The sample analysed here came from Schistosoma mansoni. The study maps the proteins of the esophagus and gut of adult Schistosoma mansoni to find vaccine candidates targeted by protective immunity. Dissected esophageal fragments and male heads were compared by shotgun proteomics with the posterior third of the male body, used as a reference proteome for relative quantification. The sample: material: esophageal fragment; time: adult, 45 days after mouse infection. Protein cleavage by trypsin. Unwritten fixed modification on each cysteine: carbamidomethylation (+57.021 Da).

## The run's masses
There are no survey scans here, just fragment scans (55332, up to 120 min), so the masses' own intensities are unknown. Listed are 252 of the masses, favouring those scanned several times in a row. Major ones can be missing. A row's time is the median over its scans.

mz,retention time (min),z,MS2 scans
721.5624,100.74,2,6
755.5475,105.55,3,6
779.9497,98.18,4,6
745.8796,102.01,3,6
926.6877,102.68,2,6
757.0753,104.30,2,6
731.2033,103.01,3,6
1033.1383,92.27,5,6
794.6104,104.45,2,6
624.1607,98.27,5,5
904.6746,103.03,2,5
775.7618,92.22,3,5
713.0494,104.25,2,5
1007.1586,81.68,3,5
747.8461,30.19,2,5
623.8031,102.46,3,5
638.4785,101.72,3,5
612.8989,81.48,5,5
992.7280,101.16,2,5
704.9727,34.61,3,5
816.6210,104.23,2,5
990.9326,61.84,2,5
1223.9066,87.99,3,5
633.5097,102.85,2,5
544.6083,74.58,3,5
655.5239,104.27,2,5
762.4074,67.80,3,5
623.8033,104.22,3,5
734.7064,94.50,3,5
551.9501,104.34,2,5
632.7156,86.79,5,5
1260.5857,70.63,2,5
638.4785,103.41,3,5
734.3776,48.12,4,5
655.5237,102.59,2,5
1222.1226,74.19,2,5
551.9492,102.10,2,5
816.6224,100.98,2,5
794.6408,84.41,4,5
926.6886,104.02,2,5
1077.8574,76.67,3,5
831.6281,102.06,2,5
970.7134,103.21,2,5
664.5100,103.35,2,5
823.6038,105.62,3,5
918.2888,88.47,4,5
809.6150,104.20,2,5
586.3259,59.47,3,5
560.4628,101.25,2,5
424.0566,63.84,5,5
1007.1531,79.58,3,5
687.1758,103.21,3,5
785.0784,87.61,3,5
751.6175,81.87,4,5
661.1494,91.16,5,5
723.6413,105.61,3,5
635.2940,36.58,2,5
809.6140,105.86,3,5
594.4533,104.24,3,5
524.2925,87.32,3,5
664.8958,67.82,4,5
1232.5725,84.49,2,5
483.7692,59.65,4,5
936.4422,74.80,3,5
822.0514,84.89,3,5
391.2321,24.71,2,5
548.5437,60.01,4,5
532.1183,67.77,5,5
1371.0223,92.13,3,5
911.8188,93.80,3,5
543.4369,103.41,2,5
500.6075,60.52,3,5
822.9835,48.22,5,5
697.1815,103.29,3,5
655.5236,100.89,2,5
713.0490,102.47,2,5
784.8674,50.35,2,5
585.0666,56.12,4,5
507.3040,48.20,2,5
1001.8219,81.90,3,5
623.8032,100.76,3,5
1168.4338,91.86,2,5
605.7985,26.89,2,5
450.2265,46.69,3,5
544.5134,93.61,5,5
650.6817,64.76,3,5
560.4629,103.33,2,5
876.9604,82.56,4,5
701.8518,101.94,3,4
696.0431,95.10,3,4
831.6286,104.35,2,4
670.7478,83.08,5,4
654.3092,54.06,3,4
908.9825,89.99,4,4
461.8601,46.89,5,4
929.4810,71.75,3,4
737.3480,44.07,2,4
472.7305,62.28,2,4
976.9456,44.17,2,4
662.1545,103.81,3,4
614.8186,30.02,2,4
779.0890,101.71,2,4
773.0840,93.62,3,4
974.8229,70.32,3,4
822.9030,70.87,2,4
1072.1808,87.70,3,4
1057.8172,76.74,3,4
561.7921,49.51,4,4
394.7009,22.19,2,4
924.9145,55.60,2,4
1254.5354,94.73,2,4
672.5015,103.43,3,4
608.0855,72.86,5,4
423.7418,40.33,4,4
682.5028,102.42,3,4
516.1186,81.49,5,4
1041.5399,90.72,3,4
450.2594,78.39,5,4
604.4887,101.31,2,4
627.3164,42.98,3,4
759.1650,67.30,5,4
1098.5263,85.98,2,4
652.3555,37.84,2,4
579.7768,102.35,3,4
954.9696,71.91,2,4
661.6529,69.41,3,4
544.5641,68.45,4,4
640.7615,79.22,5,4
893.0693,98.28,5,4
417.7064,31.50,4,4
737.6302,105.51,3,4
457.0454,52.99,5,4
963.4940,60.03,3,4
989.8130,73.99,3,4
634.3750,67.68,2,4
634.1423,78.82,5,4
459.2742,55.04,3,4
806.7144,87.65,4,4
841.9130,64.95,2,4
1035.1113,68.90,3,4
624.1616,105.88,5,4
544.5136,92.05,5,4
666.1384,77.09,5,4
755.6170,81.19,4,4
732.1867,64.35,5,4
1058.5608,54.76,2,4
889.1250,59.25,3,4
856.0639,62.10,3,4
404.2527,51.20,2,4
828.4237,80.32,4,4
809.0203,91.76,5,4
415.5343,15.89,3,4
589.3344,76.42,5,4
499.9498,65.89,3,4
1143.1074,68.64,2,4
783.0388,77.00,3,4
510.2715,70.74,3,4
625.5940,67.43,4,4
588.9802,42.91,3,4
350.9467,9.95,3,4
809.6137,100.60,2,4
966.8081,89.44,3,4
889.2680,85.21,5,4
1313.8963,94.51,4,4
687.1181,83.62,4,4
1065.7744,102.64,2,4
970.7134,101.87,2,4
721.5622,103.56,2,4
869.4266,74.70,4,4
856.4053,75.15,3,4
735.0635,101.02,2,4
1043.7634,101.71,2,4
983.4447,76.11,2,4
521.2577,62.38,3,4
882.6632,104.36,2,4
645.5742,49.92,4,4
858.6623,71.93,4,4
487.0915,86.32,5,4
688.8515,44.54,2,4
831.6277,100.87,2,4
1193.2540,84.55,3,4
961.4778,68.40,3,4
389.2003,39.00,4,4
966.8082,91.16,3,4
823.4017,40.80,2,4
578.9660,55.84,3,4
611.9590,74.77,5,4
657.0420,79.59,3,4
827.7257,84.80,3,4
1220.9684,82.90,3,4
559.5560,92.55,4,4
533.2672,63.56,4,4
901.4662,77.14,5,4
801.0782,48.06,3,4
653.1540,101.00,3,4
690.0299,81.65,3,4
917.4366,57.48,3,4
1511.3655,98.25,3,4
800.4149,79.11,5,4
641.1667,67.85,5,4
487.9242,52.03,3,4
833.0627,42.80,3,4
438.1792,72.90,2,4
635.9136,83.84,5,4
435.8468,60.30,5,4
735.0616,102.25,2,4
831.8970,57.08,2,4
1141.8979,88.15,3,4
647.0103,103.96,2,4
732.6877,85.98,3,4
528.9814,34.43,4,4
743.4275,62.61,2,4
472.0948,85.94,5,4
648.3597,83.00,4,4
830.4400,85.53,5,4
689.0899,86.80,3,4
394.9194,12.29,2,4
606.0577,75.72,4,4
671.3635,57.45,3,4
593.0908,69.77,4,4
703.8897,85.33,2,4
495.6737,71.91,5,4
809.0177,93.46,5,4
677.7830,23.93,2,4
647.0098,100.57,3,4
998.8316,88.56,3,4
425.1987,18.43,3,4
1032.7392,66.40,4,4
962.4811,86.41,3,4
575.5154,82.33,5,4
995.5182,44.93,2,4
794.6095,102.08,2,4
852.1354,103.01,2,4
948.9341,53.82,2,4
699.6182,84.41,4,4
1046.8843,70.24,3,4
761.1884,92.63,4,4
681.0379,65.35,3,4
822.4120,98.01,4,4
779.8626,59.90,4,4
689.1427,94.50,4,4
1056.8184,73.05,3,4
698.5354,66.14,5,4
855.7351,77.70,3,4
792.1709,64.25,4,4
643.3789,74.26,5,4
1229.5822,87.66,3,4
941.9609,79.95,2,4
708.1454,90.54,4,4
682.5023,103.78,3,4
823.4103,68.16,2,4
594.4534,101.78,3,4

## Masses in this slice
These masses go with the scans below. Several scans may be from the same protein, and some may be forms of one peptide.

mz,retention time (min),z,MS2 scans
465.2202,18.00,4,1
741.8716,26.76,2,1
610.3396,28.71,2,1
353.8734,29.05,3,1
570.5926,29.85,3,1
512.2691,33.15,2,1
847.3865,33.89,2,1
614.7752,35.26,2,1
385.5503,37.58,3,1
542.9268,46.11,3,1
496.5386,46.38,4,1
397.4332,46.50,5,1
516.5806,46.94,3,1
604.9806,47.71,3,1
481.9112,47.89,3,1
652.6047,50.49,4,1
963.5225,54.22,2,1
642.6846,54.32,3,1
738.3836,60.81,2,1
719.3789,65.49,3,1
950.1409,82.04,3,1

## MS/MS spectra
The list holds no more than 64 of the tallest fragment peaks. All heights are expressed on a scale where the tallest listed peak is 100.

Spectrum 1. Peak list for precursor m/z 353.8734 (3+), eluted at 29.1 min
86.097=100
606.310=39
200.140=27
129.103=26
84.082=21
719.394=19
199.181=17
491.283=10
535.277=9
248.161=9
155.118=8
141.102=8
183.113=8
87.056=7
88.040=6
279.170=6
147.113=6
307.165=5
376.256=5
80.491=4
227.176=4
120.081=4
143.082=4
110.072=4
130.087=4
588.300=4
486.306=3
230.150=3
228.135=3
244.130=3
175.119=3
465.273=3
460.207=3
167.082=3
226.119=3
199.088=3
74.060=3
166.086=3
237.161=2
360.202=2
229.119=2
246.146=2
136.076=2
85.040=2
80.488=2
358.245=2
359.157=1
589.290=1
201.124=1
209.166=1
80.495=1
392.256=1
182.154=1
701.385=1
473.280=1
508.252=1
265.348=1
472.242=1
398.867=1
First choice: NILLDDKTK (prob. 99%)
Interpreted peaks: 86.097 (Imm-L/I), 606.310 (y5), 200.140 (a2), 129.103 (y1-H2O), 84.082 (Imm-K-NH3), 719.394 (y6), 199.181 (int IL-CO), 491.283 (y4), 248.161 (y2), 87.056 (a1), 88.040 (Imm-D), 147.113 (y1), 376.256 (y3), 227.176 (int IL), 130.087 (y1-NH3), 588.300 (y5-H2O), 230.150 (y2-H2O), 228.135 (b2), 244.130 (int DK), 460.207 (int DDKT), 74.060 (y1++), 360.202 (y6++), 229.119 (int LD), 246.146 (y4++), 358.245 (y3-H2O), 359.157 (int DDK), 201.124 (int LD-CO), 701.385 (y6-H2O), 473.280 (y8++), 472.242 (int LDDK)

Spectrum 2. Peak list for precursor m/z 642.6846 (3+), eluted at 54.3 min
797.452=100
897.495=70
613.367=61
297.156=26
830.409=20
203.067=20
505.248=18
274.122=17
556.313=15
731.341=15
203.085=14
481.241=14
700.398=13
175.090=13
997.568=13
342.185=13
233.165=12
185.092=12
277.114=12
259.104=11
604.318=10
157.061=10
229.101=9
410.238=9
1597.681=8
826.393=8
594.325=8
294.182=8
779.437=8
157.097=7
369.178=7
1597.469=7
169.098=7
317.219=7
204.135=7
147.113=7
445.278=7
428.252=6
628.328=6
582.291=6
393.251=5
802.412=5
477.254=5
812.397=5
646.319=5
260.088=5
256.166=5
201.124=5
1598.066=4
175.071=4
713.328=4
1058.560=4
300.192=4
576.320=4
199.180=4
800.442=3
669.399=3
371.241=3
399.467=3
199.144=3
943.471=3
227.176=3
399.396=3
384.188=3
First choice: MAALESAGVVVTPSPAQIGK (prob. 99%)
Interpreted peaks: 797.452 (y8), 613.367 (y6), 297.156 (int PAQ), 830.409 (b9), 274.122 (b3), 731.341 (b8), 203.085 (b2), 481.241 (int PSPAQ), 700.398 (y7), 175.090 (a2), 997.568 (y10), 185.092 (int PS), 410.238 (int PAQI), 594.325 (int PSPAQI), 779.437 (y8-H2O), 157.097 (int GV), 169.098 (int PA), 317.219 (y3), 204.135 (y2), 147.113 (y1), 445.278 (y4), 428.252 (y4-NH3), 802.412 (a9), 812.397 (b9-H2O), 256.166 (int AAL), 201.124 (int VT), 713.328 (b8-H2O), 300.192 (y3-NH3), 199.144 (int VV), 384.188 (int SPAQ)

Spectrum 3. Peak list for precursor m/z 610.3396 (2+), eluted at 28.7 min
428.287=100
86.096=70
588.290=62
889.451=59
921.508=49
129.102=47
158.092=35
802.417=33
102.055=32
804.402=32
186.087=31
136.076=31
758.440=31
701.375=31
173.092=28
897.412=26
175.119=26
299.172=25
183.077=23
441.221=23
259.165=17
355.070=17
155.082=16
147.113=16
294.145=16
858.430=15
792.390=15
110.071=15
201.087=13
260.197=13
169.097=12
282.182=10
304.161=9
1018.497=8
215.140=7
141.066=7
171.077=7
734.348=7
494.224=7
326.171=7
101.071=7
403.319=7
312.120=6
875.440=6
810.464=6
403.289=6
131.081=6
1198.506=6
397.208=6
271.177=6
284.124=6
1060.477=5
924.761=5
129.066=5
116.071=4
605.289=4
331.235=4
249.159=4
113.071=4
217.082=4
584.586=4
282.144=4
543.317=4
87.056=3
First choice: NALYSKDPALK (prob. 99%)
Interpreted peaks: 428.287 (y4), 86.096 (Imm-L/I), 921.508 (y8), 129.102 (y1-H2O), 158.092 (a2), 186.087 (b2), 136.076 (Imm-Y), 758.440 (y7), 299.172 (b3), 147.113 (y1), 792.390 (b7), 260.197 (y2), 169.097 (int PA), 282.182 (int PAL), 494.224 (int YSKD), 397.208 (int DPAL), 271.177 (a3), 284.124 (int DPA), 331.235 (y3), 282.144 (b3-NH3), 543.317 (y5), 87.056 (a1)
Probably mixed in: EAESTIFHER, charge 2, m/z 609.79; its peaks: 175.119 (y1), 201.087 (b2), 304.161 (y2), 441.221 (y3), 588.290 (y4), 701.375 (y5), 802.417 (y6), 889.451 (y7), 1018.497 (y8)

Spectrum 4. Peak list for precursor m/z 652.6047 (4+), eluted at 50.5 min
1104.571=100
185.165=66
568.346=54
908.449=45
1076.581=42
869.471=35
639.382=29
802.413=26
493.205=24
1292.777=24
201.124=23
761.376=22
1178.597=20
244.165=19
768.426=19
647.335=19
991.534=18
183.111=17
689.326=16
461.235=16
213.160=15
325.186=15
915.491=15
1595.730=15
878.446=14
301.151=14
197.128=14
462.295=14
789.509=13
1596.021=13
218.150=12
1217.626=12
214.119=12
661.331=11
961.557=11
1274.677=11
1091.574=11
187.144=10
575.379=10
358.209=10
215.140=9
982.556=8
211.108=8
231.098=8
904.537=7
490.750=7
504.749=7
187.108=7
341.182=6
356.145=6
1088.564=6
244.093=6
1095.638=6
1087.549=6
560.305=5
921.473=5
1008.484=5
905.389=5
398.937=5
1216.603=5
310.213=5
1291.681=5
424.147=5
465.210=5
First choice: LVGGVSPGKGGSSHLGLPVFNSVNEAK (prob. 90%)
Interpreted peaks: 1104.571 (y10), 185.165 (a2), 908.449 (y8), 201.124 (y2-NH3), 761.376 (y7), 647.335 (y6), 461.235 (y4), 213.160 (b2), 301.151 (int NSV), 218.150 (y2), 214.119 (int VGG), 1274.677 (y12), 1091.574 (y22++), 341.182 (int GVSP), 1087.549 (y10-NH3), 560.305 (y5), 310.213 (int LPV)
Probably mixed in: VAPEEHPVLLTEAPLNPK, charge 3, m/z 652.03; its peaks: 244.165 (y2), 358.209 (y3), 568.346 (y5), 639.382 (y6), 768.426 (y7), 869.471 (y8), 982.556 (y9), 1095.638 (y10)

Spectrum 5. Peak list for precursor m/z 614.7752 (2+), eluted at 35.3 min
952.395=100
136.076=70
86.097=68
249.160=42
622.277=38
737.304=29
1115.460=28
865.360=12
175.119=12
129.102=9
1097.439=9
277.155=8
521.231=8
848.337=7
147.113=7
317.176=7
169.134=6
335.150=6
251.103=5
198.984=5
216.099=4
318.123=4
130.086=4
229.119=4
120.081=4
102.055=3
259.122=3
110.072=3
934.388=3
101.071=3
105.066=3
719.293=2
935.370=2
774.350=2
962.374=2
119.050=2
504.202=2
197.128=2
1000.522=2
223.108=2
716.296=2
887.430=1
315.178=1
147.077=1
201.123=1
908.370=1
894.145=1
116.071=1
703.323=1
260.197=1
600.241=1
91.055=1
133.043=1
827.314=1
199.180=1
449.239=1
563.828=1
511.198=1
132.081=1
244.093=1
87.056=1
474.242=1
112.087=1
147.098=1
First choice: IYSQDTWCR (prob. 99%)
Interpreted peaks: 952.395 (y7), 136.076 (Imm-Y), 86.097 (Imm-L/I), 249.160 (a2), 622.277 (y4), 737.304 (y5), 1115.460 (y8), 865.360 (y6), 175.119 (y1), 1097.439 (y8-H2O), 277.155 (b2), 521.231 (y3), 848.337 (y6-NH3), 335.150 (y2), 251.103 (int YS), 216.099 (int SQ), 318.123 (y2-NH3), 934.388 (y7-H2O), 101.071 (Imm-Q), 719.293 (y5-H2O), 935.370 (y7-NH3), 504.202 (y3-NH3), 223.108 (int YS-CO), 133.043 (Imm-C(cam)), 244.093 (int QD), 112.087 (Imm-R-NH3)

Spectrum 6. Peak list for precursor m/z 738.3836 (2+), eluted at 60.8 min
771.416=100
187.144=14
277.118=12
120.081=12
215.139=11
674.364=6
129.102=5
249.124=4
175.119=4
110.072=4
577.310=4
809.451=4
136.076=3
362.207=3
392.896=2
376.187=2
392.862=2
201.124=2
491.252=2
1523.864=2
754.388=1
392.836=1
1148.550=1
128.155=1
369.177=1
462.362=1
First choice: TLFEVDPPPGFTR (prob. 99%)
Interpreted peaks: 771.416 (y7), 187.144 (a2), 277.118 (int FE), 120.081 (Imm-F), 215.139 (b2), 674.364 (y6), 249.124 (int FT), 175.119 (y1), 577.310 (y5), 362.207 (b3), 376.187 (int FEV), 491.252 (b4), 754.388 (y7-NH3)

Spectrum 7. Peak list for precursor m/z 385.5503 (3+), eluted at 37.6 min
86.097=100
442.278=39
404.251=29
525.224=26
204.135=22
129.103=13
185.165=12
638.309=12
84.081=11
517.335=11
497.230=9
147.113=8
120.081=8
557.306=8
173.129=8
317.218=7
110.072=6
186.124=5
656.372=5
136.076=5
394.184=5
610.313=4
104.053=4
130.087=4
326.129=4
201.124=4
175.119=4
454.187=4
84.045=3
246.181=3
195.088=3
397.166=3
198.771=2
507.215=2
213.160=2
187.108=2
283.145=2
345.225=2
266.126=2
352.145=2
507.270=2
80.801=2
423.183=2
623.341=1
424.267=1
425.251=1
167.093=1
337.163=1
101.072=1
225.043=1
First choice: MGHAGAIISLGK (prob. 99%)
Interpreted peaks: 86.097 (Imm-L/I), 404.251 (y4), 525.224 (b6), 204.135 (y2), 129.103 (y1-H2O), 638.309 (b7), 84.081 (Imm-K-NH3), 517.335 (y5), 497.230 (a6), 147.113 (y1), 173.129 (int IS-CO), 317.218 (y3), 110.072 (Imm-H), 186.124 (y2-H2O), 610.313 (a7), 104.053 (Imm-M), 130.087 (y1-NH3), 326.129 (b3), 201.124 (int IS), 454.187 (b5), 195.088 (int GH), 397.166 (b4), 507.215 (b6-H2O), 187.108 (y2-NH3), 266.126 (int GHA), 167.093 (int GH-CO), 337.163 (int HAGA)
Probably mixed in: IVDPLGR, charge 2, m/z 385.23; its peaks: 175.119 (y1), 213.160 (b2), 345.225 (y3), 442.278 (y4), 557.306 (y5), 656.372 (y6)

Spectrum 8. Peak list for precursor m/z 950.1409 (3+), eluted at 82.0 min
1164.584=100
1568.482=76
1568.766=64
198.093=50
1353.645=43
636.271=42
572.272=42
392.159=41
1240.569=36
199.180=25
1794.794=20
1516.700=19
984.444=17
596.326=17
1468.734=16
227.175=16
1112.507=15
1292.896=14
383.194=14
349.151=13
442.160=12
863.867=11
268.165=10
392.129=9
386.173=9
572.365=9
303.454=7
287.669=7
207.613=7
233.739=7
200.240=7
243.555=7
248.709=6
First choice: LLGQYLVPAVDYYIQQSDADNHAVR (prob. 90%)
Interpreted peaks: 1353.645 (y12), 1240.569 (y11), 199.180 (a2), 1794.794 (y15), 1516.700 (y13), 984.444 (y9), 596.326 (y5), 227.175 (b2), 1112.507 (y10), 383.194 (int PAVD), 349.151 (int GQY), 442.160 (int DYY), 268.165 (int VPA)

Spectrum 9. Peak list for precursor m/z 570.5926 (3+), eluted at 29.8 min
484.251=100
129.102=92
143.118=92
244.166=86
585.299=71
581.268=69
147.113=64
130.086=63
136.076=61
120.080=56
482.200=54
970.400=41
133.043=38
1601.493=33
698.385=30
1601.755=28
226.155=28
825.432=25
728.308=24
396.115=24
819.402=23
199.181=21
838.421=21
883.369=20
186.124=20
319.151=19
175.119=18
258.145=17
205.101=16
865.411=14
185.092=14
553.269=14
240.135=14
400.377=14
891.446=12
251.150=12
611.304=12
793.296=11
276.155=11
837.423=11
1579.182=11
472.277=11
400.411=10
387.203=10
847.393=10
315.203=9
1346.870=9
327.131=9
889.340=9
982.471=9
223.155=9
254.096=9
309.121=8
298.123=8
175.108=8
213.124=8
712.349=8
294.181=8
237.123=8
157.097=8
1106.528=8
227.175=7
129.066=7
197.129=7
First choice: HTDQVM[Oxidation]YSCGSLAPK (prob. 99%)
Interpreted peaks: 129.102 (y1-H2O), 244.166 (y2), 581.268 (b5), 147.113 (y1), 130.086 (y1-NH3), 136.076 (Imm-Y), 482.200 (b4), 133.043 (Imm-C(cam)), 226.155 (y2-H2O), 728.308 (b6), 819.402 (y8), 258.145 (int GSL), 240.135 (int GSL-H2O), 315.203 (y3), 982.471 (y9)

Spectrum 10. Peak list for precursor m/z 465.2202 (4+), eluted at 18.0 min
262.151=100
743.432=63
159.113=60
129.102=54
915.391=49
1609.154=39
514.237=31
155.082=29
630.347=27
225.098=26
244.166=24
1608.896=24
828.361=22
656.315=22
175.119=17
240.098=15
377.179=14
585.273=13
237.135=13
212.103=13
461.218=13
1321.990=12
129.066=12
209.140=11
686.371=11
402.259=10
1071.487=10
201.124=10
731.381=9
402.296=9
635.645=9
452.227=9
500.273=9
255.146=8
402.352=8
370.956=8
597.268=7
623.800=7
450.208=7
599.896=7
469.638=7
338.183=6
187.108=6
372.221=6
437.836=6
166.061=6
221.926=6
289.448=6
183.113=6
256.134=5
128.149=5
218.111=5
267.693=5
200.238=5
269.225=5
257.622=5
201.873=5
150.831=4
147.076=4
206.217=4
First choice: GPGASHVTVHSGDAAHDSR (prob. 99%)
Interpreted peaks: 262.151 (y2), 915.391 (y9), 514.237 (y4), 155.082 (b2), 828.361 (y8), 656.315 (y6), 175.119 (y1), 377.179 (y3), 585.273 (y5), 212.103 (b3), 450.208 (int PGASH), 338.183 (int HVT), 257.622 (y4++)

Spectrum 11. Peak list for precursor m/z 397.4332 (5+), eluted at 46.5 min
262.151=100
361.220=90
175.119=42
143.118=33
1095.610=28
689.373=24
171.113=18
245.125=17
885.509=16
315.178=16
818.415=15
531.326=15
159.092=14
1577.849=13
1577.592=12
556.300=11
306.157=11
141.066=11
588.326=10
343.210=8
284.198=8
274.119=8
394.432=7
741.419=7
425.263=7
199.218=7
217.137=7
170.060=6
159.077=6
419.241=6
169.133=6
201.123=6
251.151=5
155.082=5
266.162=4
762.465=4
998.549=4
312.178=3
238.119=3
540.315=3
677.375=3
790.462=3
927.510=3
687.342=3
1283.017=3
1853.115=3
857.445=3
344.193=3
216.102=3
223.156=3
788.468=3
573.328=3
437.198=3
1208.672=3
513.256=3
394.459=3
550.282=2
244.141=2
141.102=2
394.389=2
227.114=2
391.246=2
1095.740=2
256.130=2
First choice: IGIMPAHIHKPGTVGIVSR (prob. 99%)
Interpreted peaks: 262.151 (y2), 361.220 (y3), 175.119 (y1), 143.118 (a2), 171.113 (b2), 245.125 (y2-NH3), 885.509 (y9), 531.326 (y5), 556.300 (int PAHIH), 306.157 (int PAH), 141.066 (int GT-H2O), 343.210 (y3-H2O), 284.198 (b3), 159.077 (int GT), 419.241 (int PAHI), 201.123 (int TV), 251.151 (int HI), 155.082 (int PG), 266.162 (int HK), 238.119 (int PGT-H2O), 677.375 (b13++), 344.193 (y3-NH3), 223.156 (int HI-CO), 788.468 (y8), 437.198 (int MPAH), 244.141 (y2-H2O), 256.130 (int PGT)

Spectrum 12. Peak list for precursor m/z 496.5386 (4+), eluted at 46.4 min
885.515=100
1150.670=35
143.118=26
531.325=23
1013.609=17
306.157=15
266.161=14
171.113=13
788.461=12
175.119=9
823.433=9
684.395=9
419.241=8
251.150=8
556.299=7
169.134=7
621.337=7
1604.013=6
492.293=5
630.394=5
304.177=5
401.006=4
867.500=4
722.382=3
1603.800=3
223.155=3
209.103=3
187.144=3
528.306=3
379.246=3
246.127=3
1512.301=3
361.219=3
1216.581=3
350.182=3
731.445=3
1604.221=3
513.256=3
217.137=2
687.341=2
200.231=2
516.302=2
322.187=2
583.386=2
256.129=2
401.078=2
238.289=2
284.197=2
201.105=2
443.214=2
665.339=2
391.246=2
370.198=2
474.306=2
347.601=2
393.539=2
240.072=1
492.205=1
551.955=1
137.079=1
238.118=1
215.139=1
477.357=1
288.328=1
The same neutral mass as scan 11, at another charge and at about the same time. Shared peaks include that scan's b2, b3, y1, y3, y5, y8 and y9.
First choice: IGIMPAHIHKPGTVGIVSR (prob. 99%)
Interpreted peaks: 885.515 (y9), 1150.670 (y11), 143.118 (a2), 531.325 (y5), 1013.609 (y10), 306.157 (int PAH), 266.161 (int HK), 171.113 (b2), 788.461 (y8), 175.119 (y1), 684.395 (int PAHIHK), 419.241 (int PAHI), 251.150 (int HI), 556.299 (int PAHIH), 630.394 (y6), 867.500 (y9-H2O), 223.155 (int HI-CO), 209.103 (int AH), 379.246 (int IHK), 361.219 (y3), 731.445 (y7), 516.302 (int HIHK), 322.187 (int AHI), 256.129 (int PGT), 284.197 (b3), 474.306 (y4), 238.118 (int PGT-H2O)

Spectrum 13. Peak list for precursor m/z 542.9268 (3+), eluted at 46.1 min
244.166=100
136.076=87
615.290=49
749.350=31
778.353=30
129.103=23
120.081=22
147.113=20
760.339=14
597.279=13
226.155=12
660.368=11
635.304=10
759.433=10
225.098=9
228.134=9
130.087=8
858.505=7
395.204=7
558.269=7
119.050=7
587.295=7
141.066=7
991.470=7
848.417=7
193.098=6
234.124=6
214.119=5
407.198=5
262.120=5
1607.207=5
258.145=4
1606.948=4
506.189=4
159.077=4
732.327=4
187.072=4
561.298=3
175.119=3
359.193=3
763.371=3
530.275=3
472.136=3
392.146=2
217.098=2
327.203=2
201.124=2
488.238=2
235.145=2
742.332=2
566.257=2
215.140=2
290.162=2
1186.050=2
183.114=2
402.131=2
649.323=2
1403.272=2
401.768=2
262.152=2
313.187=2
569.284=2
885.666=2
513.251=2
First choice: no peptide assigned

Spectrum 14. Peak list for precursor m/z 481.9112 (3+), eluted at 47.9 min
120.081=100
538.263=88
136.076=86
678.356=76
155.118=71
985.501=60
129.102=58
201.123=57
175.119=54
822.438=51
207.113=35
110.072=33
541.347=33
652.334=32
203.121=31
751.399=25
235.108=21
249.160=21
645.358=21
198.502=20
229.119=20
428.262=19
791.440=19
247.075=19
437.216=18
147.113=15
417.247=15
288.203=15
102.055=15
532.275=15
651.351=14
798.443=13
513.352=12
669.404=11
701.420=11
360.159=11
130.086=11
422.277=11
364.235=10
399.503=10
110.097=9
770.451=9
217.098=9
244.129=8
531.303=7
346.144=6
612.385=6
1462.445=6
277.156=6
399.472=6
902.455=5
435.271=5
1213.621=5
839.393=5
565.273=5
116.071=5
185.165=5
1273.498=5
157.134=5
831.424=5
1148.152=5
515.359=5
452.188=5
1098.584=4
First choice: VMDIYAVDDKFK (prob. 99%)
Interpreted peaks: 120.081 (Imm-F), 136.076 (Imm-Y), 985.501 (y8), 129.102 (y1-H2O), 822.438 (y7), 652.334 (y5), 203.121 (a2), 751.399 (y6), 147.113 (y1), 360.159 (int MDI), 130.086 (y1-NH3), 422.277 (y3), 346.144 (b3), 277.156 (y2-NH3), 1213.621 (y10), 1098.584 (y9)
Probably mixed in: RATVLAGELDELR, charge 3, m/z 481.60; its peaks: 175.119 (y1), 288.203 (y2), 417.247 (y3), 428.262 (b4), 532.275 (y4), 541.347 (b5), 612.385 (b6), 645.358 (y5), 669.404 (b7), 798.443 (b8), 831.424 (y7), 902.455 (y8)

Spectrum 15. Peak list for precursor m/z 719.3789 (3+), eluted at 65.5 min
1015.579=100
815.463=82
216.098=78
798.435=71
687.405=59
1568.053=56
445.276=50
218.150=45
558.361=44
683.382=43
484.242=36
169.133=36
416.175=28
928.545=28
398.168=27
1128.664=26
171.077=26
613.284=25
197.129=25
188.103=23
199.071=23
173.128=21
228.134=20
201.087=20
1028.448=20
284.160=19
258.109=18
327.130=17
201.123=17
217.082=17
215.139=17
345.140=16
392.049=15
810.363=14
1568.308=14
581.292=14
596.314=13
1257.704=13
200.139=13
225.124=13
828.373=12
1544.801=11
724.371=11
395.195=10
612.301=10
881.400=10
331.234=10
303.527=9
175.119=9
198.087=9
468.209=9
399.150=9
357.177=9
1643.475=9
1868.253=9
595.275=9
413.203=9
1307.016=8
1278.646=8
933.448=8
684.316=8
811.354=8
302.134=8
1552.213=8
First choice: NTEAPVSEAELSLQELNIAK (prob. 90%)
Interpreted peaks: 1015.579 (y9), 815.463 (y7), 216.098 (b2), 798.435 (y7-NH3), 687.405 (y6), 445.276 (y4), 218.150 (y2), 558.361 (y5), 484.242 (int PVSEA), 169.133 (int PV-CO), 416.175 (b4), 928.545 (y8), 398.168 (b4-H2O), 1128.664 (y10), 613.284 (int PVSEAE), 197.129 (int PV), 188.103 (a2), 199.071 (b2-NH3), 228.134 (int LN), 201.087 (int EA), 1028.448 (b10), 284.160 (int PVS), 258.109 (int QE), 327.130 (b3-H2O), 201.123 (y2-NH3), 217.082 (int SE), 345.140 (b3), 810.363 (b8-H2O), 1257.704 (y11), 200.139 (y2-H2O), 828.373 (b8), 612.301 (b6), 881.400 (b9-H2O), 331.234 (y3), 198.087 (b2-H2O), 399.150 (b4-NH3), 357.177 (int ELN), 595.275 (b6-NH3), 413.203 (int PVSE), 811.354 (b8-NH3), 302.134 (int TEA)

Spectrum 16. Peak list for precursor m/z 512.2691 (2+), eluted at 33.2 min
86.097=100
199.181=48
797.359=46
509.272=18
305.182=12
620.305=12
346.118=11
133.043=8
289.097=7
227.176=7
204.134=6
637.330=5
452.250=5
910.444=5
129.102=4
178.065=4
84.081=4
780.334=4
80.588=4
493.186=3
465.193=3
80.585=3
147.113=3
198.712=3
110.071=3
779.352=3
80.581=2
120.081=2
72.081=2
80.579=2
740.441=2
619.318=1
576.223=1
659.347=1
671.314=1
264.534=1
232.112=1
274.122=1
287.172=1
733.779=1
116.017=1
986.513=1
First choice: LICQGFTGK (prob. 99%)
Interpreted peaks: 86.097 (Imm-L/I), 199.181 (a2), 797.359 (y7), 509.272 (y5), 305.182 (y3), 620.305 (y6-NH3), 346.118 (int CQG), 133.043 (Imm-C(cam)), 289.097 (int CQ), 227.176 (b2), 204.134 (y2), 637.330 (y6), 452.250 (y4), 910.444 (y8), 129.102 (y1-H2O), 84.081 (Imm-K-NH3), 780.334 (y7-NH3), 493.186 (int CQGF), 147.113 (y1), 779.352 (y7-H2O), 120.081 (Imm-F), 619.318 (y6-H2O), 274.122 (int IC), 287.172 (y3-H2O)

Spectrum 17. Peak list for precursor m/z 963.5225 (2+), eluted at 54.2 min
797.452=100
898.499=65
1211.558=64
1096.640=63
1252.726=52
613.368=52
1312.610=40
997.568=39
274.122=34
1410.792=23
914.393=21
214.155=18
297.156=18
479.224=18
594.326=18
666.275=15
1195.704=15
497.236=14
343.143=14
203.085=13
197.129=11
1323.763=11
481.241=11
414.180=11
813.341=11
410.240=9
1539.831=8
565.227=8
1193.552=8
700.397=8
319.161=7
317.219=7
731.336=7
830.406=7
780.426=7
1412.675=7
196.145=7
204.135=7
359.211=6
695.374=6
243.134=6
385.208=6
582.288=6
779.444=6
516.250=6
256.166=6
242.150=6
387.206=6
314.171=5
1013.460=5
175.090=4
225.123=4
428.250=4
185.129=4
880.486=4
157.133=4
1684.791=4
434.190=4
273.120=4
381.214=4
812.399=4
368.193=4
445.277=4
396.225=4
The same neutral mass as scan 2, in a different charge state and at about the same time. The peaks in common include that scan's b9, y2, y3, y4, y6, y7, y8 and y10.
First choice: MAALESAGVVVTPSPAQIGK (prob. 99%)
Interpreted peaks: 797.452 (y8), 898.499 (y9), 1096.640 (y11), 1252.726 (y13), 613.368 (y6), 997.568 (y10), 274.122 (b3), 1410.792 (y15), 297.156 (int PAQ), 594.326 (int PSPAQI), 1195.704 (y12), 203.085 (b2), 1323.763 (y14), 481.241 (int PSPAQ), 410.240 (int PAQI), 1539.831 (y16), 700.397 (y7), 317.219 (y3), 731.336 (b8), 830.406 (b9), 780.426 (y8-NH3), 204.135 (y2), 359.211 (a4), 243.134 (int LE), 385.208 (int AALE), 779.444 (y8-H2O), 516.250 (b5), 256.166 (int AAL), 387.206 (b4), 314.171 (int ALE), 175.090 (a2), 225.123 (int LE-H2O), 428.250 (y4-NH3), 185.129 (int AL), 880.486 (y9-H2O), 157.133 (int AL-CO), 812.399 (b9-H2O), 445.277 (y4)
Probably mixed in: QIGNTVTPTVTFTMDGDK, charge 2, m/z 962.97; its peaks: 242.150 (b2), 319.161 (y3), 434.190 (y4), 565.227 (y5), 666.275 (y6), 813.341 (y7), 914.393 (y8), 1013.460 (y9), 1211.558 (y11), 1312.610 (y12)

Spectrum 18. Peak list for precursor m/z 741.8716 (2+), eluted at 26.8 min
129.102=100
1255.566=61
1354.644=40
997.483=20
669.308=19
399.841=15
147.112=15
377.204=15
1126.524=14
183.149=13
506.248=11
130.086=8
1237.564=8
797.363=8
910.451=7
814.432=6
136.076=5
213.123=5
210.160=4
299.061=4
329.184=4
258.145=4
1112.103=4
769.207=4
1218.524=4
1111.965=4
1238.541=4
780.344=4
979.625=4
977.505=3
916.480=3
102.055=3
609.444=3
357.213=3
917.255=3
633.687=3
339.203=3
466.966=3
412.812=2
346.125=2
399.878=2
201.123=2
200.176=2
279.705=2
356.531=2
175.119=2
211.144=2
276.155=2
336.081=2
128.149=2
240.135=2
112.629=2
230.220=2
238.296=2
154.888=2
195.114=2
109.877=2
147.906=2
First choice: KVEESLQYETEK (prob. 99%)
Interpreted peaks: 129.102 (y1-H2O), 1255.566 (y10), 1354.644 (y11), 997.483 (y8), 669.308 (y5), 147.112 (y1), 377.204 (y3), 1126.524 (y9), 506.248 (y4), 130.086 (y1-NH3), 1237.564 (y10-H2O), 797.363 (y6), 910.451 (y7), 814.432 (b7), 136.076 (Imm-Y), 210.160 (b2-H2O), 329.184 (int SLQ), 258.145 (y2-H2O), 1238.541 (y10-NH3), 780.344 (y6-NH3), 102.055 (Imm-E), 357.213 (b3), 339.203 (b3-H2O), 346.125 (int EES), 201.123 (int SL), 200.176 (a2), 211.144 (b2-NH3), 276.155 (y2)

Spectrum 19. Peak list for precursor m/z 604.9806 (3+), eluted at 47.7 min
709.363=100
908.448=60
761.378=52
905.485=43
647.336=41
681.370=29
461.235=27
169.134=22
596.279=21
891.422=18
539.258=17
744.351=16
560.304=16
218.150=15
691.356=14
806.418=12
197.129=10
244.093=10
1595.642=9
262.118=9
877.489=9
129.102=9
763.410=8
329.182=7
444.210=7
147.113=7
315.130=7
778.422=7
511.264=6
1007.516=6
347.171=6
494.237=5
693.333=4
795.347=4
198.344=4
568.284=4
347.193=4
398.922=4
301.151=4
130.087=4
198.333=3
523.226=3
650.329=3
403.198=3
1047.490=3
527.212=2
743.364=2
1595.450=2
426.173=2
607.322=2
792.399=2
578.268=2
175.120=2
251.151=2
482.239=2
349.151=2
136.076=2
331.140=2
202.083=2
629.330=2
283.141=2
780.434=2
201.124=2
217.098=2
Against scan 4, this peptide measures about 794.47 Da lighter. Recurring here: that scan's y2, y4, y5, y6, y7 and y8.
First choice: GGSSHLGLPVFNSVNEAK (prob. 99%)
Interpreted peaks: 709.363 (b8), 908.448 (y8), 761.378 (y7), 905.485 (b10), 647.336 (y6), 681.370 (a8), 461.235 (y4), 169.134 (int PV-CO), 596.279 (b7), 891.422 (y8-NH3), 539.258 (b6), 744.351 (y7-NH3), 560.304 (y5), 218.150 (y2), 691.356 (b8-H2O), 806.418 (b9), 197.129 (int PV), 244.093 (int NE), 262.118 (int FN), 877.489 (a10), 129.102 (y1-H2O), 329.182 (y3-H2O), 444.210 (y4-NH3), 147.113 (y1), 315.130 (int NEA), 778.422 (a9), 511.264 (a6), 1007.516 (y9), 568.284 (a7), 347.193 (y3), 301.151 (int NSV), 130.087 (y1-NH3), 743.364 (y7-H2O), 426.173 (b5), 578.268 (b7-H2O), 251.151 (int HL), 349.151 (int FNS), 331.140 (int FNS-H2O), 202.083 (b3), 629.330 (y6-H2O), 283.141 (int NSV-H2O), 201.124 (y2-NH3)

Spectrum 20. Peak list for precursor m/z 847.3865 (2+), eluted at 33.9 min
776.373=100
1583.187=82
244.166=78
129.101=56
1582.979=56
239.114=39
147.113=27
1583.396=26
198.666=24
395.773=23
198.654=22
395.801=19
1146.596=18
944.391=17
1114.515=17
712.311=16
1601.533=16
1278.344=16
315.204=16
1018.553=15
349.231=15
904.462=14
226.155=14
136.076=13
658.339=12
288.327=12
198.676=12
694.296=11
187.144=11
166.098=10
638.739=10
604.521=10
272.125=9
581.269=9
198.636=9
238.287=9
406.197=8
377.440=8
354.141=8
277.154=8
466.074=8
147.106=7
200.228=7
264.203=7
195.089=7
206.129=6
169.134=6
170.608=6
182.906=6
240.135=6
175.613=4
Compared with scan 9, this peptide measures about 16.00 Da lighter. The peaks in common include scan 9's b5, y1, y2 and y3. Shifted by that mass: that scan's b6 to 712.311.
First choice: HTDQVMYSCGSLAPK (prob. 99%)
Interpreted peaks: 244.166 (y2), 129.101 (y1-H2O), 239.114 (b2), 147.113 (y1), 944.391 (b8-H2O), 712.311 (b6), 315.204 (y3), 226.155 (y2-H2O), 136.076 (Imm-Y), 694.296 (b6-H2O), 581.269 (b5), 354.141 (b3)

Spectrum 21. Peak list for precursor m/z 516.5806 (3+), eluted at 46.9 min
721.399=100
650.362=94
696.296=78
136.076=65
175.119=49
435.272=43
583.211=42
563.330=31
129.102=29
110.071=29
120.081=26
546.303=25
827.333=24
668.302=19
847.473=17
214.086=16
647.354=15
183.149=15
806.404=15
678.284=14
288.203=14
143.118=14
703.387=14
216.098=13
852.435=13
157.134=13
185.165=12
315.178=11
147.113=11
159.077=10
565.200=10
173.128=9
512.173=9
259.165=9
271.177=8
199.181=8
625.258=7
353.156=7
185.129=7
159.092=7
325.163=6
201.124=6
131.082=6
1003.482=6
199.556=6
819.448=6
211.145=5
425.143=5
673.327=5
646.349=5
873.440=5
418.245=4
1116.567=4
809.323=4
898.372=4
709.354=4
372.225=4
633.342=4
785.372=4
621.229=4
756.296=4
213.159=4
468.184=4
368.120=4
First choice: ASGHDDLMASQFLR (prob. 99%)
Interpreted peaks: 721.399 (y6), 650.362 (y5), 696.296 (b7), 175.119 (y1), 435.272 (y3), 583.211 (b6), 563.330 (y4), 110.071 (Imm-H), 120.081 (Imm-F), 546.303 (y4-NH3), 827.333 (b8), 668.302 (a7), 678.284 (b7-H2O), 288.203 (y2), 703.387 (y6-H2O), 216.098 (b3), 852.435 (y7), 159.077 (b2), 565.200 (b6-H2O), 271.177 (y2-NH3), 353.156 (b4), 325.163 (a4), 131.082 (a2), 425.143 (int GHDD), 418.245 (y3-NH3), 809.323 (b8-H2O), 898.372 (b9), 633.342 (y5-NH3), 468.184 (b5), 368.120 (int HDD)

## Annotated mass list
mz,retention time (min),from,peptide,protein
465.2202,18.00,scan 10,GPGASHVTVHSGDAAHDSR,HEAT repeat protein (G4LVD2)
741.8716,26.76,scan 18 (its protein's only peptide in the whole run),KVEESLQYETEK,Putative thioredoxin-like protein (A0A3Q0KH02) (rests on one peptide)
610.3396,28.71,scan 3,NALYSKDPALK,Putative importin beta-1 (G4VHN1)
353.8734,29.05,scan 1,NILLDDKTK,"Succinate--CoA ligase [ADP/GDP-forming] subunit alpha, mitochondrial (G4VI16)"
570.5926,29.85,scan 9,HTDQVM[Oxidation]YSCGSLAPK,HEAT repeat protein (G4LVD2)
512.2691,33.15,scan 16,LICQGFTGK,"Succinate--CoA ligase [ADP/GDP-forming] subunit alpha, mitochondrial (G4VI16)"
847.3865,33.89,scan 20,HTDQVMYSCGSLAPK,HEAT repeat protein (G4LVD2)
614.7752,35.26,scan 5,IYSQDTWCR,HEAT repeat protein (G4LVD2)
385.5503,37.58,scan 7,MGHAGAIISLGK,"Succinate--CoA ligase [ADP/GDP-forming] subunit alpha, mitochondrial (G4VI16)"
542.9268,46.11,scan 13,no label,-
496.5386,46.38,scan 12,IGIMPAHIHKPGTVGIVSR,"Succinate--CoA ligase [ADP/GDP-forming] subunit alpha, mitochondrial (G4VI16)"
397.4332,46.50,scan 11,IGIMPAHIHKPGTVGIVSR,"Succinate--CoA ligase [ADP/GDP-forming] subunit alpha, mitochondrial (G4VI16)"
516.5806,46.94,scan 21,ASGHDDLMASQFLR,HEAT repeat protein (G4LVD2)
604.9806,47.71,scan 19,GGSSHLGLPVFNSVNEAK,"Succinate--CoA ligase [ADP/GDP-forming] subunit alpha, mitochondrial (G4VI16)"
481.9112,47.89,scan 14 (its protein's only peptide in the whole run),VMDIYAVDDKFK,Putative cyclin (G4V5I6) (rests on one peptide)
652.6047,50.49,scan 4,LVGGVSPGKGGSSHLGLPVFNSVNEAK,"Succinate--CoA ligase [ADP/GDP-forming] subunit alpha, mitochondrial (G4VI16)"
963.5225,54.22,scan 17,MAALESAGVVVTPSPAQIGK,"Succinate--CoA ligase [ADP/GDP-forming] subunit alpha, mitochondrial (G4VI16)"
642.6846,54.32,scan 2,MAALESAGVVVTPSPAQIGK,"Succinate--CoA ligase [ADP/GDP-forming] subunit alpha, mitochondrial (G4VI16)"
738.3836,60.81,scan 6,TLFEVDPPPGFTR,HEAT repeat protein (G4LVD2)
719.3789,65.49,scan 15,NTEAPVSEAELSLQELNIAK,HEAT repeat protein (G4LVD2)
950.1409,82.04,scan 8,LLGQYLVPAVDYYIQQSDADNHAVR,HEAT repeat protein (G4LVD2)

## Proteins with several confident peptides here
- Scans 1, 2, 4, 7, 11, 12, 16, 17 and 19: 7 peptides of Succinate--CoA ligase [ADP/GDP-forming] subunit alpha, mitochondrial (G4VI16). These scans cover residues 50-67, 83-109, 184-202, 298-309 and 316-335 of its 347 residues.
- Scans 5, 6, 8, 9, 10, 15, 20 and 21: 7 peptides of HEAT repeat protein (G4LVD2). These scans cover residues 150-169, 290-302, 326-334, 343-367, 429-442 and 505-538 of its 689 residues.